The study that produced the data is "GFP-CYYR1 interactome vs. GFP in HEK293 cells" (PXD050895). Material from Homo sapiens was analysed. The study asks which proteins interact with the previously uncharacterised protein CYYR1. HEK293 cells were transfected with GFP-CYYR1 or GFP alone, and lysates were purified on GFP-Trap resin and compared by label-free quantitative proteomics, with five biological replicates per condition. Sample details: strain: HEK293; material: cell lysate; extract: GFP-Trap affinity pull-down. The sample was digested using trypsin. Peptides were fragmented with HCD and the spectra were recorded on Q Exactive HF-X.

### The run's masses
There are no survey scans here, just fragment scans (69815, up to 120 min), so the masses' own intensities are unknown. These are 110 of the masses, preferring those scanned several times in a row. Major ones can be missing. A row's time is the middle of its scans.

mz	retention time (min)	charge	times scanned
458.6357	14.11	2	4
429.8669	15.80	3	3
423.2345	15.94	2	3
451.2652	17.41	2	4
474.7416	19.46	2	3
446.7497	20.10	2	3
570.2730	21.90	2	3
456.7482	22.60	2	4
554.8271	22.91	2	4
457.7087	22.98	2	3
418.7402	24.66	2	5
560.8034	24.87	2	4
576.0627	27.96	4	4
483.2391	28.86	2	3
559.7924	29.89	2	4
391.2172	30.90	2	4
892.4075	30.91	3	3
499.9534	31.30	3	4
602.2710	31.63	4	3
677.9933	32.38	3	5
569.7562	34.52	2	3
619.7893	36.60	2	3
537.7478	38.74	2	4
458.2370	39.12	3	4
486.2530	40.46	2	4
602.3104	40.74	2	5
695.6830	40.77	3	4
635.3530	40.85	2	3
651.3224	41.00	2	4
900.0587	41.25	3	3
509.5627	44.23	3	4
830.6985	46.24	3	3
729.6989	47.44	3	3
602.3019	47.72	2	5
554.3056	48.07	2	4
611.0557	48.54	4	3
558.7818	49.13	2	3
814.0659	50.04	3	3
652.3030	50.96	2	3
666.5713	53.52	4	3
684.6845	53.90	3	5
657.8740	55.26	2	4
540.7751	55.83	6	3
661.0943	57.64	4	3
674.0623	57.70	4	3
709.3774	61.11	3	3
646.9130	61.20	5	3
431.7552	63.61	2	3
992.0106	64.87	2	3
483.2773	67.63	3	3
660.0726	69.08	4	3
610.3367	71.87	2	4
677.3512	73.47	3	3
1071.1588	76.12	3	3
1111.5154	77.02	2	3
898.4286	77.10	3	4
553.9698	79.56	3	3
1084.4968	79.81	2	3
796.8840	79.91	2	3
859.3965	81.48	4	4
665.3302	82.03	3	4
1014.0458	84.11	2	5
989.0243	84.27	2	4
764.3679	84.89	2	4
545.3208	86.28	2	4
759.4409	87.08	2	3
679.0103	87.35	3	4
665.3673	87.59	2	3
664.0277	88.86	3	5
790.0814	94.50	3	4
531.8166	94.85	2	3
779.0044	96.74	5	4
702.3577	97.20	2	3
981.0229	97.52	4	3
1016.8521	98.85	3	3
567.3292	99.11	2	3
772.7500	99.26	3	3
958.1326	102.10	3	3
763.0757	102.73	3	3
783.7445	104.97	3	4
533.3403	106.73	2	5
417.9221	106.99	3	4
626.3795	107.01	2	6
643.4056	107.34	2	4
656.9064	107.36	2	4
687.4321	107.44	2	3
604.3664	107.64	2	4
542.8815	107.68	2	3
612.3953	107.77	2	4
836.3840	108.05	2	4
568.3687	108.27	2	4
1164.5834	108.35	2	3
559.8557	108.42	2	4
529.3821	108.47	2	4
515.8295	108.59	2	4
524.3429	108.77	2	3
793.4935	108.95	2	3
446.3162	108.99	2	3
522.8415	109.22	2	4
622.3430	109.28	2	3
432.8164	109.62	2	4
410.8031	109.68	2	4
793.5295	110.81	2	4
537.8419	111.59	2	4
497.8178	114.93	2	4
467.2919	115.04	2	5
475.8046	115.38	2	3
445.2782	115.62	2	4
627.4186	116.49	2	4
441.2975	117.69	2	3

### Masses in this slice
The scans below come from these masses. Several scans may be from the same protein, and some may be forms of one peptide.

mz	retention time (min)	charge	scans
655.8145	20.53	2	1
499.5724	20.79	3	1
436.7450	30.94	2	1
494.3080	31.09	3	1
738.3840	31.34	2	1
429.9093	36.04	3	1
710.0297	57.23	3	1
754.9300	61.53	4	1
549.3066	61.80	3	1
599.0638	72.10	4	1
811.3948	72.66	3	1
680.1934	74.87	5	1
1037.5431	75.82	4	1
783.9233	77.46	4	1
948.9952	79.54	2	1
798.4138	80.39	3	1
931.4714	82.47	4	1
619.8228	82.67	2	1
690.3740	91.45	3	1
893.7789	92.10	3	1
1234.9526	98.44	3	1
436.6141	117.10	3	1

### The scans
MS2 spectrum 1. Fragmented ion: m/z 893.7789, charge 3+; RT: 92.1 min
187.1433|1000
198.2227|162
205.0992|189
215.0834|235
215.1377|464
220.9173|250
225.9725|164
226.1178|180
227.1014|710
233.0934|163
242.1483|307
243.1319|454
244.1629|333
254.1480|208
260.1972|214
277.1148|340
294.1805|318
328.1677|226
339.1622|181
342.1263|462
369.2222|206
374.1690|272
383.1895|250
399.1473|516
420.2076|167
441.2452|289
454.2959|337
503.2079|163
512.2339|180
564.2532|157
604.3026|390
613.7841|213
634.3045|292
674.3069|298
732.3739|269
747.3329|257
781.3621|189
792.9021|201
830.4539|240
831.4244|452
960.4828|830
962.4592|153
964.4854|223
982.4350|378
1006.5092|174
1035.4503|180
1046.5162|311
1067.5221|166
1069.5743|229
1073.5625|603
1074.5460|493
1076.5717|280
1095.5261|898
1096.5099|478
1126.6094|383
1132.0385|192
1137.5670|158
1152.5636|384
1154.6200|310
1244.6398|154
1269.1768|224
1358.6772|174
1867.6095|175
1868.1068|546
Proposed peptide: IQNAVHCTDLPEDGLLEVQYFFK
Match confidence: very strong, 99%
Fragment assignments: 242.1483 [b2], 294.1805 [y2], 339.1622 [b3-NH3], 342.1263 [PED internal], 399.1473 [PEDG internal], 441.2452 [y3], 512.2339 [PEDGL internal], 604.3026 [y4], 732.3739 [y5], 747.3329 [b14++], 792.9021 [y13++], 831.4244 [y6], 960.4828 [y7], 982.4350 [b9], 1067.5221 [a10], 1073.5625 [y8], 1095.5261 [b10], 1358.6772 [y11]

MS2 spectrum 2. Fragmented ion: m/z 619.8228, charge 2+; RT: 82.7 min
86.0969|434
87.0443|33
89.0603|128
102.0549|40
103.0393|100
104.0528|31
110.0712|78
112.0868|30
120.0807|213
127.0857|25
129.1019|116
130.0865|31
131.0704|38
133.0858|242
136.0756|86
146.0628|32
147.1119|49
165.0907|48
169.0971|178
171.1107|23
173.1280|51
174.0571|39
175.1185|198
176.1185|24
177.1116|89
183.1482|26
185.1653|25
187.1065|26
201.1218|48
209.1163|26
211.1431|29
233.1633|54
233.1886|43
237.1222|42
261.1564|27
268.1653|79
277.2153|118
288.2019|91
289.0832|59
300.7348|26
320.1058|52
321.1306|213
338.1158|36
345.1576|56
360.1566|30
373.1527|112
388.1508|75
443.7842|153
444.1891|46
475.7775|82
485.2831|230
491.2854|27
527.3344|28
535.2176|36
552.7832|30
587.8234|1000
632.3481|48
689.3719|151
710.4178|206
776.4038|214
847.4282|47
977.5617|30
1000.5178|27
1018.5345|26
Proposed peptide: (+42.01)-MDVFLM(+15.99)IRR
Match confidence: very strong, 98%
Fragment assignments: 86.0969 [imm L/I], 104.0528 [imm M], 112.0868 [imm R-NH3], 120.0807 [imm F], 146.0628 [a1], 174.0571 [b1], 175.1185 [y1], 289.0832 [b2], 360.1566 [a3], 388.1508 [b3], 443.7842 [y7-CH4SO++], 475.7775 [y7++], 527.3344 [y4-CH4SO], 535.2176 [b4], 587.8234 [prec-CH4SO++], 1000.5178 [b8-CH4SO]

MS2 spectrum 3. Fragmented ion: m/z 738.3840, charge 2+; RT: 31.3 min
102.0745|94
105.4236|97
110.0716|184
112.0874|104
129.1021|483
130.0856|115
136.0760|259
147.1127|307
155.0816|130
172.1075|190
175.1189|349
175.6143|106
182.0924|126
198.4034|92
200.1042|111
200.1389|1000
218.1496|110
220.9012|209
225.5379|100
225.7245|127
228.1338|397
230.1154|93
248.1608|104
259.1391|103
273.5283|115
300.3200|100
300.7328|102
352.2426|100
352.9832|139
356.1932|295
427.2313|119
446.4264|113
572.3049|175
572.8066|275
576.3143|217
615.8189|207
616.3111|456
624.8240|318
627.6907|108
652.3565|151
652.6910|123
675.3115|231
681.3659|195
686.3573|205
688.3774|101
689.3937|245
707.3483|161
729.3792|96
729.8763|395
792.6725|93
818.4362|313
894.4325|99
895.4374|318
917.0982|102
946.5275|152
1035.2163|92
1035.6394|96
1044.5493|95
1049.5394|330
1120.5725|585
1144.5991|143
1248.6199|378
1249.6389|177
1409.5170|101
Proposed peptide: NIQACKELAQTTR
Match confidence: very strong, 99%
Fragment assignments: 112.0874 [imm R-NH3], 172.1075 [QA-CO internal], 175.1189 [y1], 200.1042 [QA internal], 200.1389 [a2], 228.1338 [b2], 230.1154 [QT internal], 259.1391 [y2-NH3], 356.1932 [b3], 427.2313 [b4], 576.3143 [y5], 615.8189 [y11-H2O++], 616.3111 [y11-NH3++], 624.8240 [y11++], 681.3659 [y12++], 689.3937 [y6], 729.3792 [prec-H2O++], 729.8763 [prec-NH3++], 818.4362 [y7], 946.5275 [y8], 1049.5394 [y9], 1120.5725 [y10], 1248.6199 [y11]

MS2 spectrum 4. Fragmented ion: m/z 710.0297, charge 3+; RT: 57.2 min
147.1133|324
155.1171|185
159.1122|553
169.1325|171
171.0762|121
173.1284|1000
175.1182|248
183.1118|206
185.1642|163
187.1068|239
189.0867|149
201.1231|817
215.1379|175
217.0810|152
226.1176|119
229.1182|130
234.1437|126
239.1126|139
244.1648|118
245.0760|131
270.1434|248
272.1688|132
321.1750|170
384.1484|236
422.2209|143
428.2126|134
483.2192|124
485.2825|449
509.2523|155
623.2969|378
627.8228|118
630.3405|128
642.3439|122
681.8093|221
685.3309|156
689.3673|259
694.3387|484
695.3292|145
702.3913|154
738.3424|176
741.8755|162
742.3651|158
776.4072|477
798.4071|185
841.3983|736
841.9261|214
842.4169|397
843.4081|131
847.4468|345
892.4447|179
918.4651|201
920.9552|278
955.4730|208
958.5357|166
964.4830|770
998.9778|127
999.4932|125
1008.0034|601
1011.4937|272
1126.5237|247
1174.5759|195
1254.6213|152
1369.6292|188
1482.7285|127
Proposed peptide: LSSGTSLLDKDGIFANSTSSK
Match confidence: very strong, 99%
Fragment assignments: 147.1133 [y1], 171.0762 [TS-H2O internal], 173.1284 [a2], 183.1118 [b2-H2O], 189.0867 [TS internal], 201.1231 [b2], 229.1182 [LD internal], 234.1437 [y2], 270.1434 [b3-H2O], 321.1750 [y3], 422.2209 [y4], 428.2126 [b5-H2O], 509.2523 [y5], 623.2969 [y6], 627.8228 [y12++], 685.3309 [y13++], 694.3387 [y7], 741.8755 [y14++], 798.4071 [y15++], 841.3983 [y8], 841.9261 [y16++], 892.4447 [y17++], 920.9552 [y18++], 955.4730 [y19-H2O++], 964.4830 [y19++], 998.9778 [y20-H2O++], 999.4932 [y20-NH3++], 1008.0034 [y20++], 1011.4937 [y10], 1126.5237 [y11], 1174.5759 [b12], 1254.6213 [y12], 1369.6292 [y13], 1482.7285 [y14]

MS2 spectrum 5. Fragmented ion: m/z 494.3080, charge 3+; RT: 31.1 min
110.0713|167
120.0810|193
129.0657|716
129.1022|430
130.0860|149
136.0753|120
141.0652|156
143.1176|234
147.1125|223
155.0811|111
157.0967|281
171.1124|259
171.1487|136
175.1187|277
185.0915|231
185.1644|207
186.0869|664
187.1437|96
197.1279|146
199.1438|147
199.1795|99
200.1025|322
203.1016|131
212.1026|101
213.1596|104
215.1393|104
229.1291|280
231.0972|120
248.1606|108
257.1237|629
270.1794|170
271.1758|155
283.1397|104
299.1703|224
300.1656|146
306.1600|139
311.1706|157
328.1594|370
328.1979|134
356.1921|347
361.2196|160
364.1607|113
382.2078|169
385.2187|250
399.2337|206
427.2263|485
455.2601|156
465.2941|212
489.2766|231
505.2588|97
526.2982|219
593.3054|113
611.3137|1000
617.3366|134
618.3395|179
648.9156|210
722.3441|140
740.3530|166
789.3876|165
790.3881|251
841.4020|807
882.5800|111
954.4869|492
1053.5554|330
Proposed peptide: SPSTLLPKKPTAIK
Match confidence: weak, 60%
Fragment assignments: 129.1022 [y1-H2O], 130.0860 [y1-NH3], 147.1125 [y1], 157.0967 [a2], 185.0915 [b2], 465.2941 [y13+++], 648.9156 [y12++], 882.5800 [y8]
Likely also present: FREALGDAQQSVR, 3+, precursor 492.92. Ions: 175.1187 [y1], 361.2196 [y3], 489.2766 [y4], 617.3366 [b5], 789.3876 [b7]

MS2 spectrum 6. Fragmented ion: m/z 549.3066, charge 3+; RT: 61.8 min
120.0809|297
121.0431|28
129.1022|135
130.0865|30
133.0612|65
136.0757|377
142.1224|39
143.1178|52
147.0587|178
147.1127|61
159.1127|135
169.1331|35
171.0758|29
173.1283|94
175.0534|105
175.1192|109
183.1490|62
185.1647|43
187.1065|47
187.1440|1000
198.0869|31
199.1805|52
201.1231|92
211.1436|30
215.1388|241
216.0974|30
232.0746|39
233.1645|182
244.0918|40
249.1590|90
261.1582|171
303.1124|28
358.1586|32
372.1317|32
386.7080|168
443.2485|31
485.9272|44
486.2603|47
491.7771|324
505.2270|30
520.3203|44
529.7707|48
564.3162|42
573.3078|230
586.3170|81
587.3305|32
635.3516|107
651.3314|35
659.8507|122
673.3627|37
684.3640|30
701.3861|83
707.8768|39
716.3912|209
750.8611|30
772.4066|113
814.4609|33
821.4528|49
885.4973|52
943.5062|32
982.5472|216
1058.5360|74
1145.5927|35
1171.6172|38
Proposed peptide: TILFIDEIHRFNK
Match confidence: very strong, 99%
Fragment assignments: 120.0809 [imm F], 129.1022 [y1-H2O], 130.0865 [y1-NH3], 147.1127 [y1], 187.1440 [a2], 215.1388 [b2], 261.1582 [y2], 358.1586 [IDE internal], 505.2270 [FIDE internal], 529.7707 [y8++], 564.3162 [y4], 586.3170 [y9++], 651.3314 [y10-NH3++], 659.8507 [y10++], 684.3640 [y5-NH3], 701.3861 [y5], 707.8768 [y11-NH3++], 716.3912 [y11++], 814.4609 [y6], 943.5062 [y7], 1058.5360 [y8], 1171.6172 [y9]

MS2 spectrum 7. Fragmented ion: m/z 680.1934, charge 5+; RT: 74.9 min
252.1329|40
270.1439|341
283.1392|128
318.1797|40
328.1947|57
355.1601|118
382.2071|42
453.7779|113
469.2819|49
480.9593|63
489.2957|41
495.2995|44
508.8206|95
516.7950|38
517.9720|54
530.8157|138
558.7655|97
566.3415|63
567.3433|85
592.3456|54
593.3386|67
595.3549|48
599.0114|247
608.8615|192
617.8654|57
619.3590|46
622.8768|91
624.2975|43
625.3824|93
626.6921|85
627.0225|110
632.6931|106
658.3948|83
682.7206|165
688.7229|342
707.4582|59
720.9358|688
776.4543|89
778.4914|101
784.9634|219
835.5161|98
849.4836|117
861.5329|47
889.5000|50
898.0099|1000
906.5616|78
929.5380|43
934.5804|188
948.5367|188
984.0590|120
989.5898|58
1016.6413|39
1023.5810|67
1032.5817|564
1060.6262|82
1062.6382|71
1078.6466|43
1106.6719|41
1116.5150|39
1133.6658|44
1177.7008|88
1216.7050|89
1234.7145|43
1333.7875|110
Proposed peptide: GVAGALRPLVQATVPATPEQPVLDLKRPFLSR
Match confidence: very strong, 99%
Fragment assignments: 252.1329 [PAT-H2O internal], 270.1439 [PAT internal], 355.1601 [PEQ internal], 469.2819 [b6], 480.9593 [y12+++], 508.8206 [y8++], 566.3415 [y9++], 567.3433 [b12++], 599.0114 [y15+++], 608.8615 [b13-H2O++], 617.8654 [b13++], 619.3590 [y5], 622.8768 [y10++], 624.2975 [PATPEQ internal], 625.3824 [b7], 632.6931 [y16+++], 658.3948 [b14-H2O++], 688.7229 [y18+++], 720.9358 [y12++], 776.4543 [y13-NH3++], 784.9634 [y13++], 835.5161 [b9], 849.4836 [y14++], 889.5000 [y15-NH3++], 898.0099 [y15++], 934.5804 [b10], 948.5367 [y16++], 984.0590 [y17++], 1016.6413 [y8], 1023.5810 [y18-H2O++], 1032.5817 [y18++], 1062.6382 [b11], 1133.6658 [b12], 1216.7050 [b13-H2O], 1234.7145 [b13], 1333.7875 [b14]

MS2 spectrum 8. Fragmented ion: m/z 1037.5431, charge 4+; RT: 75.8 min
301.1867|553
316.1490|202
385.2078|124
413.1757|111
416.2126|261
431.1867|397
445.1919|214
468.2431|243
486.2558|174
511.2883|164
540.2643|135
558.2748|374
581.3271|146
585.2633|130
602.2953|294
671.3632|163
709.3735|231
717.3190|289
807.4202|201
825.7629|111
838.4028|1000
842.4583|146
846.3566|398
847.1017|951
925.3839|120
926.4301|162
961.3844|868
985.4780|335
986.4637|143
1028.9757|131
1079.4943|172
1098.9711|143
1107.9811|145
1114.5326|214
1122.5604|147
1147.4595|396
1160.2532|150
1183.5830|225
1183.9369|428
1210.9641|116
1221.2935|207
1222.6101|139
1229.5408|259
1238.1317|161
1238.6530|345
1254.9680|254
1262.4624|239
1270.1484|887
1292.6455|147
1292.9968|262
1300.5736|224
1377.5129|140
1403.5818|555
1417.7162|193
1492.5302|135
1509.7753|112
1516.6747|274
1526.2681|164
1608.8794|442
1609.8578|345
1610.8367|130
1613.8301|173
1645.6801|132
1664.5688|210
Proposed peptide: DGVLTLANNVTPAKDVPPLSETEATPVPIKDM(+15.99)EIAQTQK
Match confidence: weak, 60%
Fragment assignments: 385.2078 [b4], 468.2431 [b5-H2O], 486.2558 [b5], 511.2883 [PAKDV internal], 540.2643 [y9++], 558.2748 [y5-NH3], 581.3271 [b6-H2O], 671.3632 [y6-NH3], 709.3735 [y12++], 807.4202 [y14++], 847.1017 [y23+++], 1079.4943 [y9], 1183.5830 [y33+++], 1221.2935 [y34+++], 1254.9680 [y35+++], 1270.1484 [y23++], 1417.7162 [y12], 1509.7753 [b15], 1608.8794 [b16], 1613.8301 [y14]
Likely also present: NTNTPNNWDTAFGHPQAYQGPATGDDDDWDEDWDGPK, 4+, precursor 1037.67. Ions: 301.1867 [y3], 416.2126 [y4], 431.1867 [b4], 717.3190 [y6], 846.3566 [y7], 961.3844 [y8], 1147.4595 [y9], 1377.5129 [y11]

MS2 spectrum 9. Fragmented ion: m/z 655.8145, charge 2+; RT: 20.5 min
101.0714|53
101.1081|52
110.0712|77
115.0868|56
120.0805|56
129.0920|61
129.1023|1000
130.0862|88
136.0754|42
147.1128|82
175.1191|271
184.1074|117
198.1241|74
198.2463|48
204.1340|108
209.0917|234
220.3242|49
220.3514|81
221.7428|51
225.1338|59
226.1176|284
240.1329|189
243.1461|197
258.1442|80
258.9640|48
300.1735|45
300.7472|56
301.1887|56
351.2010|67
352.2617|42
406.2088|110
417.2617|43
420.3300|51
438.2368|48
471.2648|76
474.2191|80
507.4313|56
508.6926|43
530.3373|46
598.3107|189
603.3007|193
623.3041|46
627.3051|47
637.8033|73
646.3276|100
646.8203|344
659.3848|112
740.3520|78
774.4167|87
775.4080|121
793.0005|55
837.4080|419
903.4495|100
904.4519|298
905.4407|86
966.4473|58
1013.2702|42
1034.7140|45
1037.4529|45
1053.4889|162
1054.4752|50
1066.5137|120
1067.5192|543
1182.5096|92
Proposed peptide: KESEPGSSASFGK
Match confidence: very strong, 99%
Fragment assignments: 101.1081 [a1], 120.0805 [imm F], 129.1023 [y1-H2O], 130.0862 [y1-NH3], 147.1128 [y1], 204.1340 [y2], 240.1329 [b2-H2O], 258.1442 [b2], 351.2010 [y3], 438.2368 [y4], 474.2191 [b4], 740.3520 [y8], 837.4080 [y9], 966.4473 [y10], 1053.4889 [y11], 1182.5096 [y12]

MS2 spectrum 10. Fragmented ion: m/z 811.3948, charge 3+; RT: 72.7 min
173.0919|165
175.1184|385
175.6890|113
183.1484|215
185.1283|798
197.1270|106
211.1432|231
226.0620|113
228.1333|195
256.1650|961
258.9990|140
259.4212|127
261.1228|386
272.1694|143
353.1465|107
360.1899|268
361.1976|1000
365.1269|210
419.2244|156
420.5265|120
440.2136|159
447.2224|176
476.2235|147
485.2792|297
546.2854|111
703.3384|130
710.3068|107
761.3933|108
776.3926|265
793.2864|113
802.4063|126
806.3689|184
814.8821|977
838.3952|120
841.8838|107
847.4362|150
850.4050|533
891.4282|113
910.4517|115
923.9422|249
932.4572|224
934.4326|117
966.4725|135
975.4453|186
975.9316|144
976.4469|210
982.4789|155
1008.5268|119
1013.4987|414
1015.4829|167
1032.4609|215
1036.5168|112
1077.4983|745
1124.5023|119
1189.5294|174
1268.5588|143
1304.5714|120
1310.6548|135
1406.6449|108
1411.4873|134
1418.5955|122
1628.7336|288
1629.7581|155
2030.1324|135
Proposed peptide: ALALNCFAPINDQEGAEAKDWR
Match confidence: very strong, 99%
Fragment assignments: 175.1184 [y1], 183.1484 [PI-CO internal], 185.1283 [b2], 211.1432 [PI internal], 228.1333 [LN internal], 256.1650 [b3], 361.1976 [y2], 365.1269 [NCF internal], 440.2136 [PIND internal], 476.2235 [y3], 806.3689 [y14-NH3++], 814.8821 [y14++], 841.8838 [y15-NH3++], 850.4050 [y15++], 923.9422 [y16++], 932.4572 [y8], 975.4453 [y17++], 1032.4609 [y18++], 1304.5714 [y11]

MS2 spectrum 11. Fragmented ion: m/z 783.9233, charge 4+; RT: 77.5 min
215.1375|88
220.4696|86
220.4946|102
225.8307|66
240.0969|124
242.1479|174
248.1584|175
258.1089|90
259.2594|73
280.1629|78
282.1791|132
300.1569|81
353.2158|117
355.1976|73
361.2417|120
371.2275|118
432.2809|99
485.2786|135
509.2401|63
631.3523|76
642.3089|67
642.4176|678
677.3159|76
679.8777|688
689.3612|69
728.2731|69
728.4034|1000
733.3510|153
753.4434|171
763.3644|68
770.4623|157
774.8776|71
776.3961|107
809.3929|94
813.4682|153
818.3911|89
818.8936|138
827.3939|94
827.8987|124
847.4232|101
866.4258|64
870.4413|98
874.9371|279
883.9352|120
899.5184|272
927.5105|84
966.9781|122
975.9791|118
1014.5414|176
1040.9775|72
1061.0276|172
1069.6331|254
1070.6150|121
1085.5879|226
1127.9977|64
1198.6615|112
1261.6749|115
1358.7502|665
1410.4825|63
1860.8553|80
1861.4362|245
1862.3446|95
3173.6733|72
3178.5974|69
Proposed peptide: AVAPTMSLHGSHLYTSLPSLGLEQPLALTK
Match confidence: strong, 90%
Fragment assignments: 242.1479 [b3], 248.1584 [y2], 282.1791 [PLA internal], 355.1976 [PSLG internal], 361.2417 [y3], 371.2275 [SLGL internal], 432.2809 [y4], 642.4176 [y6], 733.3510 [b14++], 753.4434 [y7-NH3], 770.4623 [y7], 774.8776 [b15-H2O++], 818.3911 [b16-H2O++], 818.8936 [b16-H2O++ 13C], 827.3939 [b16++], 827.8987 [b16++ 13C], 874.9371 [b17-H2O++], 883.9352 [b17++], 899.5184 [y8], 966.9781 [b19-H2O++], 975.9791 [b19++], 1061.0276 [b21++], 1069.6331 [y10]

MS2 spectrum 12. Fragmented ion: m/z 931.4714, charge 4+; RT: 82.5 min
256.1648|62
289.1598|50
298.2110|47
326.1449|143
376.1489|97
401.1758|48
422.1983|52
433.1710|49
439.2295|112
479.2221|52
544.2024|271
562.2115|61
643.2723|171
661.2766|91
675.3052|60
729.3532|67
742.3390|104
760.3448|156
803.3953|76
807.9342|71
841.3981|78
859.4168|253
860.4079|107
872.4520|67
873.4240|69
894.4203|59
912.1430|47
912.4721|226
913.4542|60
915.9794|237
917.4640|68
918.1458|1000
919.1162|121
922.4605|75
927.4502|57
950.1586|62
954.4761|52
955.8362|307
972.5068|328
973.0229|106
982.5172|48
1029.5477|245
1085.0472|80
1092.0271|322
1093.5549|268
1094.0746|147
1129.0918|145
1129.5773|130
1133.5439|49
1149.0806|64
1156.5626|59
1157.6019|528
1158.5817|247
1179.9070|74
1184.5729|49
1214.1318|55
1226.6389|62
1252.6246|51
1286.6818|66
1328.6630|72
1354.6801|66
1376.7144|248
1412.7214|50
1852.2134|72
Proposed peptide: ALAAEEIRQMLQGKPLADTMRPDTLQDYFGQSK at M+1
Match confidence: weak, 55%
Fragment assignments: 256.1648 [b3], 729.3532 [y6], 913.4542 [y32++++], 917.4640 [b25+++], 982.5172 [b9], 1092.0271 [y19++], 1179.9070 [y31+++], 1184.5729 [y21++], 1226.6389 [b11], 1354.6801 [b12]

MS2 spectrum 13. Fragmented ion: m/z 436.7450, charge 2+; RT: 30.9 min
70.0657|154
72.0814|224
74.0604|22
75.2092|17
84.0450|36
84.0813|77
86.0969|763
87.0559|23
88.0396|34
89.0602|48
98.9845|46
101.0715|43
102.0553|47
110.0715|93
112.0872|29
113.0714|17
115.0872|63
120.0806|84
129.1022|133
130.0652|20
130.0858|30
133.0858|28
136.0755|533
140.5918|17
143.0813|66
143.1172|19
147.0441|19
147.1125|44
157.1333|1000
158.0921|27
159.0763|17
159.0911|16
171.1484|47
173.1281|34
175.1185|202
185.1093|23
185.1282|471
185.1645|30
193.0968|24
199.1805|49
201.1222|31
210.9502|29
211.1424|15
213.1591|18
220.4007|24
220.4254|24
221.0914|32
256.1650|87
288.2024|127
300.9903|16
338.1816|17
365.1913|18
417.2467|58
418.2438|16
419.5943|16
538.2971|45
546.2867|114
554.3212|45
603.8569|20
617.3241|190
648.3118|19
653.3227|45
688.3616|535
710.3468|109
Proposed peptide: ALAAEEIR
Match confidence: very strong, 99%
Fragment assignments: 84.0450 [imm E-H2O], 86.0969 [imm L/I], 102.0553 [imm E], 112.0872 [imm R-NH3], 115.0872 [AA-CO internal], 143.0813 [AA internal], 157.1333 [a2], 158.0921 [y1-NH3], 175.1185 [y1], 185.1282 [b2], 256.1650 [b3], 288.2024 [y2], 417.2467 [y3], 546.2867 [y4], 617.3241 [y5], 688.3616 [y6]

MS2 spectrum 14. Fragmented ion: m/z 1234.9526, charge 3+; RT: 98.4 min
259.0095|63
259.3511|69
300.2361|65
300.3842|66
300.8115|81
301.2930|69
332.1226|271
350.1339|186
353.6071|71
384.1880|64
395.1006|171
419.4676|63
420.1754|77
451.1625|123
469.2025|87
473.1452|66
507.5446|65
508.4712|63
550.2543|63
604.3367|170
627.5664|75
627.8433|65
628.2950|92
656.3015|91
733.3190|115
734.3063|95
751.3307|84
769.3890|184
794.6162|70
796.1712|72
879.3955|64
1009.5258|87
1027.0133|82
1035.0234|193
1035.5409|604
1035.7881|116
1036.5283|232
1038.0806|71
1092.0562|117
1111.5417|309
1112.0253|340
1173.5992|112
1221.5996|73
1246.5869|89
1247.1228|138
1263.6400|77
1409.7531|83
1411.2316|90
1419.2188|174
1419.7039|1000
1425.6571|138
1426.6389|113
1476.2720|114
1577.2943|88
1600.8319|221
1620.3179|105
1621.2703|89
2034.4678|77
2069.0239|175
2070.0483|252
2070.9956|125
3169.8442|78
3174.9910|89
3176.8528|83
Proposed peptide: DSFISNSLPTFFYIPQ(+0.98)QDPLKTNSQLDTSIQR at M+1
Match confidence: very weak, 30%
Close rivals: DSFISNSLPTFFYIPQQ(+0.98)DPLKTNSQLDTSIQR at M+1 (very weak, 30%); DSFISNSLPTFFYIPQQDPLKTN(+0.98)SQLDTSIQR at M+1 (very weak, 20%); DSFISNSLPTFFYIPQQDPLKTNSQ(+0.98)LDTSIQR at M+1 (very weak, 10%)
Fragment assignments under the best match: 332.1226 [b3-H2O], 350.1339 [b3], 550.2543 [b5], 604.3367 [y5], 733.3190 [b7-H2O], 734.3063 [b7-NH3], 751.3307 [b7], 769.3890 [PTFFYI internal], 1027.0133 [y18-NH3++], 1035.5409 [y18++], 1092.0562 [y19++], 1173.5992 [y20++], 1247.1228 [y21++], 1411.2316 [y24-NH3++], 1419.7039 [y24++], 1476.2720 [y25++], 1620.3179 [y28++], 2070.0483 [y18]

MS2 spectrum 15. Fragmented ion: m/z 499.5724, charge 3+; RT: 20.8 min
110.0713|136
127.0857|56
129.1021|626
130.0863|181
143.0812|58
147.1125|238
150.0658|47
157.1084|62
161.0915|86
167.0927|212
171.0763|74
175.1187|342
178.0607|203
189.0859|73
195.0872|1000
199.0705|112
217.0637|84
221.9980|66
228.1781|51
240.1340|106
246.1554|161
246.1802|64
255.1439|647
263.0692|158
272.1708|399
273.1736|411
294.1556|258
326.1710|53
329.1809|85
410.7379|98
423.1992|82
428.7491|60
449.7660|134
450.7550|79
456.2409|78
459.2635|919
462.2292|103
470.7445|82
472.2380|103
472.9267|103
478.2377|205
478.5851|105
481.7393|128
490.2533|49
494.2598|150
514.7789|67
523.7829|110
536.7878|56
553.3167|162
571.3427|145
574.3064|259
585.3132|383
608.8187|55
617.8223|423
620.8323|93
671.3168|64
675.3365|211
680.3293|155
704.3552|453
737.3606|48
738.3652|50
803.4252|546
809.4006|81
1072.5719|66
Proposed peptide: no reliable match
A peptide near this m/z would explain some peaks: GHVELSEAR, 2+, precursor 499.26. Ions: 175.1187 [y1], 195.0872 [b2], 246.1554 [y2], 294.1556 [b3], 423.1992 [b4], 462.2292 [y4], 704.3552 [y6], 803.4252 [y7]

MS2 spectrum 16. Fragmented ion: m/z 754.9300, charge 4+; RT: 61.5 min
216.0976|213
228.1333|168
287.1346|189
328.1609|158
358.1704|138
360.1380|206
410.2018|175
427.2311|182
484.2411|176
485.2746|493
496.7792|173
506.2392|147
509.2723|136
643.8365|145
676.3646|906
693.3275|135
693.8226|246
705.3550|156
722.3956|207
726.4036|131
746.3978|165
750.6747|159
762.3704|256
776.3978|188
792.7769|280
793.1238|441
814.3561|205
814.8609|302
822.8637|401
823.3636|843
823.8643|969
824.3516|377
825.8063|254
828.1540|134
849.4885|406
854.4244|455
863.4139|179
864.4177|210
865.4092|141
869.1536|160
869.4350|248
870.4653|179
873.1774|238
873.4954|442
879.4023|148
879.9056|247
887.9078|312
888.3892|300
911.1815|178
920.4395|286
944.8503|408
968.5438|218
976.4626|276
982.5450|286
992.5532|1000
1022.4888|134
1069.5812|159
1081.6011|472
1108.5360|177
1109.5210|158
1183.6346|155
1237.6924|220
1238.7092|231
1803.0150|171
Proposed peptide: LATNAAVTVLRVDQIIM(+15.99)AKPAGGPKPPSGK
Match confidence: strong, 90%
Fragment assignments: 287.1346 [ATN internal], 358.1704 [ATNA internal], 485.2746 [y5], 496.7792 [y11++], 726.4036 [y15++], 750.6747 [prec-NH3++++], 792.7769 [y23+++], 825.8063 [y24+++], 849.4885 [y25+++], 873.1774 [y26+++], 911.1815 [y27+++], 944.8503 [y28+++], 968.5438 [y29+++], 992.5532 [y11]
Likely also present: GNVGVVLFNFGKEK, 2+, precursor 754.42. Ions: 328.1609 [b4], 427.2311 [b5], 1081.6011 [y9], 1237.6924 [y11]

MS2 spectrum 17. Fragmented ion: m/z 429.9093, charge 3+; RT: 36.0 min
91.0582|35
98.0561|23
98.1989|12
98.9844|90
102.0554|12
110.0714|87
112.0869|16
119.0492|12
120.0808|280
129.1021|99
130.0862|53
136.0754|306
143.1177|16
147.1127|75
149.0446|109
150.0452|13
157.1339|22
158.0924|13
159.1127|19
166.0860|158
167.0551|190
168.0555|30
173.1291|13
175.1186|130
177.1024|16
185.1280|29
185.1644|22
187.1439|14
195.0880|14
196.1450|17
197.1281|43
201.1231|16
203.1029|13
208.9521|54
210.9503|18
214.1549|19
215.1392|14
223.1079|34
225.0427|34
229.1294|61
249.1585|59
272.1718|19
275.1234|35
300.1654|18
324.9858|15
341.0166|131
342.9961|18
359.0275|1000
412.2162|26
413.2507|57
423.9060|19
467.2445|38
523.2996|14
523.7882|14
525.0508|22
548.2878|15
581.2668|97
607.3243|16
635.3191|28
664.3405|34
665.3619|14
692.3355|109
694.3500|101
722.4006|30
Proposed peptide: QIITDKDDLVK
Match confidence: strong, 90%
Fragment assignments: 129.1021 [y1-H2O], 130.0862 [y1-NH3], 147.1127 [y1], 214.1549 [a2], 423.9060 [prec-H2O+++], 467.2445 [y8++], 523.7882 [y9++]
Likely also present: YLRDSGF, 2+, precursor 429.21. Ions: 166.0860 [y1], 223.1079 [y2], 581.2668 [y5], 635.3191 [b5], 692.3355 [b6], 694.3500 [y6]

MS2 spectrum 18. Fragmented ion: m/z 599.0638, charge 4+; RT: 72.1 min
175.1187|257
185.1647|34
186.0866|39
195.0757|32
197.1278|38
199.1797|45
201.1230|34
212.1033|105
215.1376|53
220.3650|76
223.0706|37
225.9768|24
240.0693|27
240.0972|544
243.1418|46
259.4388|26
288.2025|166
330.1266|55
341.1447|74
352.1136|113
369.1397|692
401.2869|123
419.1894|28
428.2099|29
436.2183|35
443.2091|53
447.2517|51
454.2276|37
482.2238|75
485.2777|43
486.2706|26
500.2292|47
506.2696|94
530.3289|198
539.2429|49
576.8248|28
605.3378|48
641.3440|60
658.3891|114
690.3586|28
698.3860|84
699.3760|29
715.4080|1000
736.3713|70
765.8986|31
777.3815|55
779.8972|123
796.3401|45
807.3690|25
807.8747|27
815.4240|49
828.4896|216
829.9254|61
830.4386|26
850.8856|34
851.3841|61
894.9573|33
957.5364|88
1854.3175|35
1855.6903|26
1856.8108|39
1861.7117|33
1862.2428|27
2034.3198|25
Proposed peptide: RGQVLREIAEEYGGVMVSFPR
Match confidence: strong, 90%
Fragment assignments: 175.1187 [y1], 506.2696 [y4], 576.8248 [b10++], 605.3378 [y5], 641.3440 [b11++], 736.3713 [y6], 779.8972 [b14++], 894.9573 [b16++]

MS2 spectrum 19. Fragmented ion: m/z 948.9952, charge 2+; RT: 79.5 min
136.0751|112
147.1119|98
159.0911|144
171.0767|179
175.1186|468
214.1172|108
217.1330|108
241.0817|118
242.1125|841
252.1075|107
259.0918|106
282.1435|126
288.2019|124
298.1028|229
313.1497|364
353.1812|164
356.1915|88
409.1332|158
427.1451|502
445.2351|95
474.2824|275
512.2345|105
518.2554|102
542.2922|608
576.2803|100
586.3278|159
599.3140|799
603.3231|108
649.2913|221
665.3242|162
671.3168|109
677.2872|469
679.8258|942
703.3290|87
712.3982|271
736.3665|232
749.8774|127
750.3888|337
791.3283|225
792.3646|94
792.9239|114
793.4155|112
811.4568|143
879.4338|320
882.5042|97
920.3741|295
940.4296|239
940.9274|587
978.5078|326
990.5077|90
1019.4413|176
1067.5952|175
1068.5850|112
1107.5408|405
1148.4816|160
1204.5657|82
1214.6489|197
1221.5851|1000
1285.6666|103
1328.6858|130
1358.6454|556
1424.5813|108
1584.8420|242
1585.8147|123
Proposed peptide: (+42.01)-AGAAPTTAFGQAVIGPPGSGK
Match confidence: very strong, 99%
Fragment assignments: 147.1119 [y1], 171.0767 [b2], 214.1172 [a3], 242.1125 [b3], 313.1497 [b4], 356.1915 [GQAV internal], 445.2351 [y5], 542.2922 [y6], 599.3140 [y7], 665.3242 [b8-H2O], 712.3982 [y8], 792.9239 [y17++], 811.4568 [y9], 882.5042 [y10], 1067.5952 [y12], 1214.6489 [y13], 1285.6666 [y14], 1584.8420 [y17]

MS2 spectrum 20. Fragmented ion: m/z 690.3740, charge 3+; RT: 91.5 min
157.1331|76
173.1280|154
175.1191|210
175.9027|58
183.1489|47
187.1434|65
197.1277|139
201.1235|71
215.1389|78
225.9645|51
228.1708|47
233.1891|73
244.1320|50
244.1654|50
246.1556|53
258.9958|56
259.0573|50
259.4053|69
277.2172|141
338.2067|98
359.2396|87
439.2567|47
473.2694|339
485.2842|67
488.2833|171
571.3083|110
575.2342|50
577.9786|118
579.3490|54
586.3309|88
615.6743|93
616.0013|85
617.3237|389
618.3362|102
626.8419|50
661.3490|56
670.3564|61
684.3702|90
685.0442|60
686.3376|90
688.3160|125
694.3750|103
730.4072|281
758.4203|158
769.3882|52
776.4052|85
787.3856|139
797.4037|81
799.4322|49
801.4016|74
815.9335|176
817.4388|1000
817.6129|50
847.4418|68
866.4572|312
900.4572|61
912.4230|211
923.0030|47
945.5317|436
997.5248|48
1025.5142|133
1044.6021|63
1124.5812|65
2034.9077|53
Proposed peptide: (-17.03)-QIITDKDDLVKSIEELAR
Match confidence: very strong, 99%
Fragment assignments: 173.1280 [SI-CO internal], 175.1191 [y1], 187.1434 [IT-CO internal], 197.1277 [a2], 201.1235 [SI internal], 215.1389 [IT internal], 228.1708 [VK internal], 246.1556 [y2], 338.2067 [b3], 359.2396 [y3], 439.2567 [b4], 473.2694 [y8++], 488.2833 [y4], 577.9786 [y15+++], 579.3490 [y10++], 617.3237 [y5], 626.8419 [b11++], 661.3490 [b12-H2O++], 670.3564 [b12++], 684.3702 [prec-H2O+++], 694.3750 [y12++], 730.4072 [y6], 758.4203 [y13++], 797.4037 [b7], 799.4322 [y7-H2O], 815.9335 [y14++], 817.4388 [y7], 866.4572 [y15++], 912.4230 [b8], 923.0030 [y16++], 945.5317 [y8], 997.5248 [a9], 1025.5142 [b9], 1044.6021 [y9], 1124.5812 [b10]

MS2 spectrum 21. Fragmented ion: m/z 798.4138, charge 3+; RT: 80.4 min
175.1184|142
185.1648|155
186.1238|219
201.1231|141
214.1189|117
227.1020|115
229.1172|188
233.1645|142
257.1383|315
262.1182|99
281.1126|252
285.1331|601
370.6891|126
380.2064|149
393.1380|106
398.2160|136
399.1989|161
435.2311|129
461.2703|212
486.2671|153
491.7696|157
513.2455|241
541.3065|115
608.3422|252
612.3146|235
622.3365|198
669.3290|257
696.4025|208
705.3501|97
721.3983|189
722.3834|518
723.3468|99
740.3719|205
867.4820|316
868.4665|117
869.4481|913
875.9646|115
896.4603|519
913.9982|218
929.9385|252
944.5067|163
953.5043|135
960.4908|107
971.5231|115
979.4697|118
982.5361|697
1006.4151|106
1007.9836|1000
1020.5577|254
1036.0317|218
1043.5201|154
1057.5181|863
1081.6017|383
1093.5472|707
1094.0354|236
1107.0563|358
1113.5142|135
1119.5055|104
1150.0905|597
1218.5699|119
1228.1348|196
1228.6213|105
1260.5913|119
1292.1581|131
Proposed peptide: YDNLHLEDLFIGNKVNVFSR
Match confidence: strong, 90%
Fragment assignments: 175.1184 [y1], 393.1380 [b3], 622.3365 [y5], 721.3983 [y6], 875.9646 [y15++], 944.5067 [y16++], 1020.5577 [y9], 1107.0563 [y19-NH3++], 1113.5142 [b9], 1260.5913 [b10]
Likely also present: HFIDVGAGVIDEDYRGNVGVVLFNFGKEK, 4+, precursor 799.41. Ions: 285.1331 [b2], 398.2160 [b3], 461.2703 [y4], 513.2455 [b4], 608.3422 [y5], 612.3146 [b5], 722.3834 [y6], 740.3719 [b7], 869.4481 [y7], 896.4603 [b9], 982.5361 [y8], 1081.6017 [y9]

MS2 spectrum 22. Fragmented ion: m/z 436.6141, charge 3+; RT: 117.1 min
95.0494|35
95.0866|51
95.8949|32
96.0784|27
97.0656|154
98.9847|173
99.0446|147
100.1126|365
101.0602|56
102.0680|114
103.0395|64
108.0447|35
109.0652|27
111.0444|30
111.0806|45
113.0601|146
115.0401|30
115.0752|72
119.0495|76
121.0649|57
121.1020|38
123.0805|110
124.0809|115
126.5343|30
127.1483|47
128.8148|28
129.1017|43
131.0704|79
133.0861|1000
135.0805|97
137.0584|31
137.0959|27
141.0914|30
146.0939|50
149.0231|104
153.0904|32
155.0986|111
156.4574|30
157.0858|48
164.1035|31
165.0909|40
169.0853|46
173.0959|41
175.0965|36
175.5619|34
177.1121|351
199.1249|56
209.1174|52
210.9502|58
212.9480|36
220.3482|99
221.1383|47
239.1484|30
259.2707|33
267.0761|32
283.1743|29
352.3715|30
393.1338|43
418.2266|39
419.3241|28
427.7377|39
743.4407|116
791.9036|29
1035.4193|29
Proposed peptide: none found

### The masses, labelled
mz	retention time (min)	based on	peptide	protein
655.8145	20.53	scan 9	KESEPGSSASFGK	RNGTT
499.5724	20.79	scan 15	not assigned	-
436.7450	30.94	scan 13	ALAAEEIR	WRNIP1
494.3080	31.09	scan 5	SPSTLLPKKPTAIK (uncertain)	MAP4, if the peptide is right
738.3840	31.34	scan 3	NIQACKELAQTTR	CCT8
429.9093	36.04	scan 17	QIITDKDDLVK	VPS37A
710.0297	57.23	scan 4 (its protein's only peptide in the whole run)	LSSGTSLLDKDGIFANSTSSK	MYO9A (rests on one peptide)
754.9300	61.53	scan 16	LATNAAVTVLRVDQIIM(+15.99)AKPAGGPKPPSGK	CCT8
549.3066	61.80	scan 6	TILFIDEIHRFNK	WRNIP1
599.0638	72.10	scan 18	RGQVLREIAEEYGGVMVSFPR	HDLBP
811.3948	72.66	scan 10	ALALNCFAPINDQEGAEAKDWR	UHRF1
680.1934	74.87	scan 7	GVAGALRPLVQATVPATPEQPVLDLKRPFLSR	UQCRFS1 (or a close relative)
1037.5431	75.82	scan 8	DGVLTLANNVTPAKDVPPLSETEATPVPIKDM(+15.99)EIAQTQK (uncertain)	MAP4, if the peptide is right
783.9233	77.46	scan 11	AVAPTMSLHGSHLYTSLPSLGLEQPLALTK	VGLL4
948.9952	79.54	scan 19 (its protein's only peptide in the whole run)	(+42.01)-AGAAPTTAFGQAVIGPPGSGK	GPN2 (rests on one peptide)
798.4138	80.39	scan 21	YDNLHLEDLFIGNKVNVFSR	NME7
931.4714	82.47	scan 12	ALAAEEIRQMLQGKPLADTMRPDTLQDYFGQSK at M+1 (uncertain)	WRNIP1, if the peptide is right
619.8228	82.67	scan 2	(+42.01)-MDVFLM(+15.99)IRR	ELOB
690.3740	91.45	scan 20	(-17.03)-QIITDKDDLVKSIEELAR	VPS37A
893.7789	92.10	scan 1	IQNAVHCTDLPEDGLLEVQYFFK	NME7
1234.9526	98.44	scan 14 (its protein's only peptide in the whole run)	DSFISNSLPTFFYIPQ(+0.98)QDPLKTNSQLDTSIQR at M+1 (uncertain)	MYO9A (rests on one peptide)
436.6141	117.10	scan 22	not assigned	-

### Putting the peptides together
- Scans 1 and 21: 2 peptides of Nucleoside diphosphate kinase homolog 7 (NME7, Q9Y5B8). These scans cover residues 52-71 and 350-372 of its 376 residues.
- Scans 3 and 16: 2 peptides of T-complex protein 1 subunit theta (CCT8, P50990). These scans cover residues 32-44 and 510-539 of its 548 residues.
- Scans 4 and 14: 2 peptides of Unconventional myosin-IXa (MYO9A, B2RTY4). These scans cover residues 811-831 and 1410-1441 of its 2548 residues.
- Scans 6 and 13: 2 peptides of ATPase WRNIP1 (WRNIP1, Q96S55). These scans cover residues 212-219 and 323-335 of its 665 residues. Scan 12 may belong here too.
- Scans 17 and 20: 2 peptides of Vacuolar protein sorting-associated protein 37A (VPS37A, Q8NEZ2). These scans cover residues 264-281 of its 397 residues.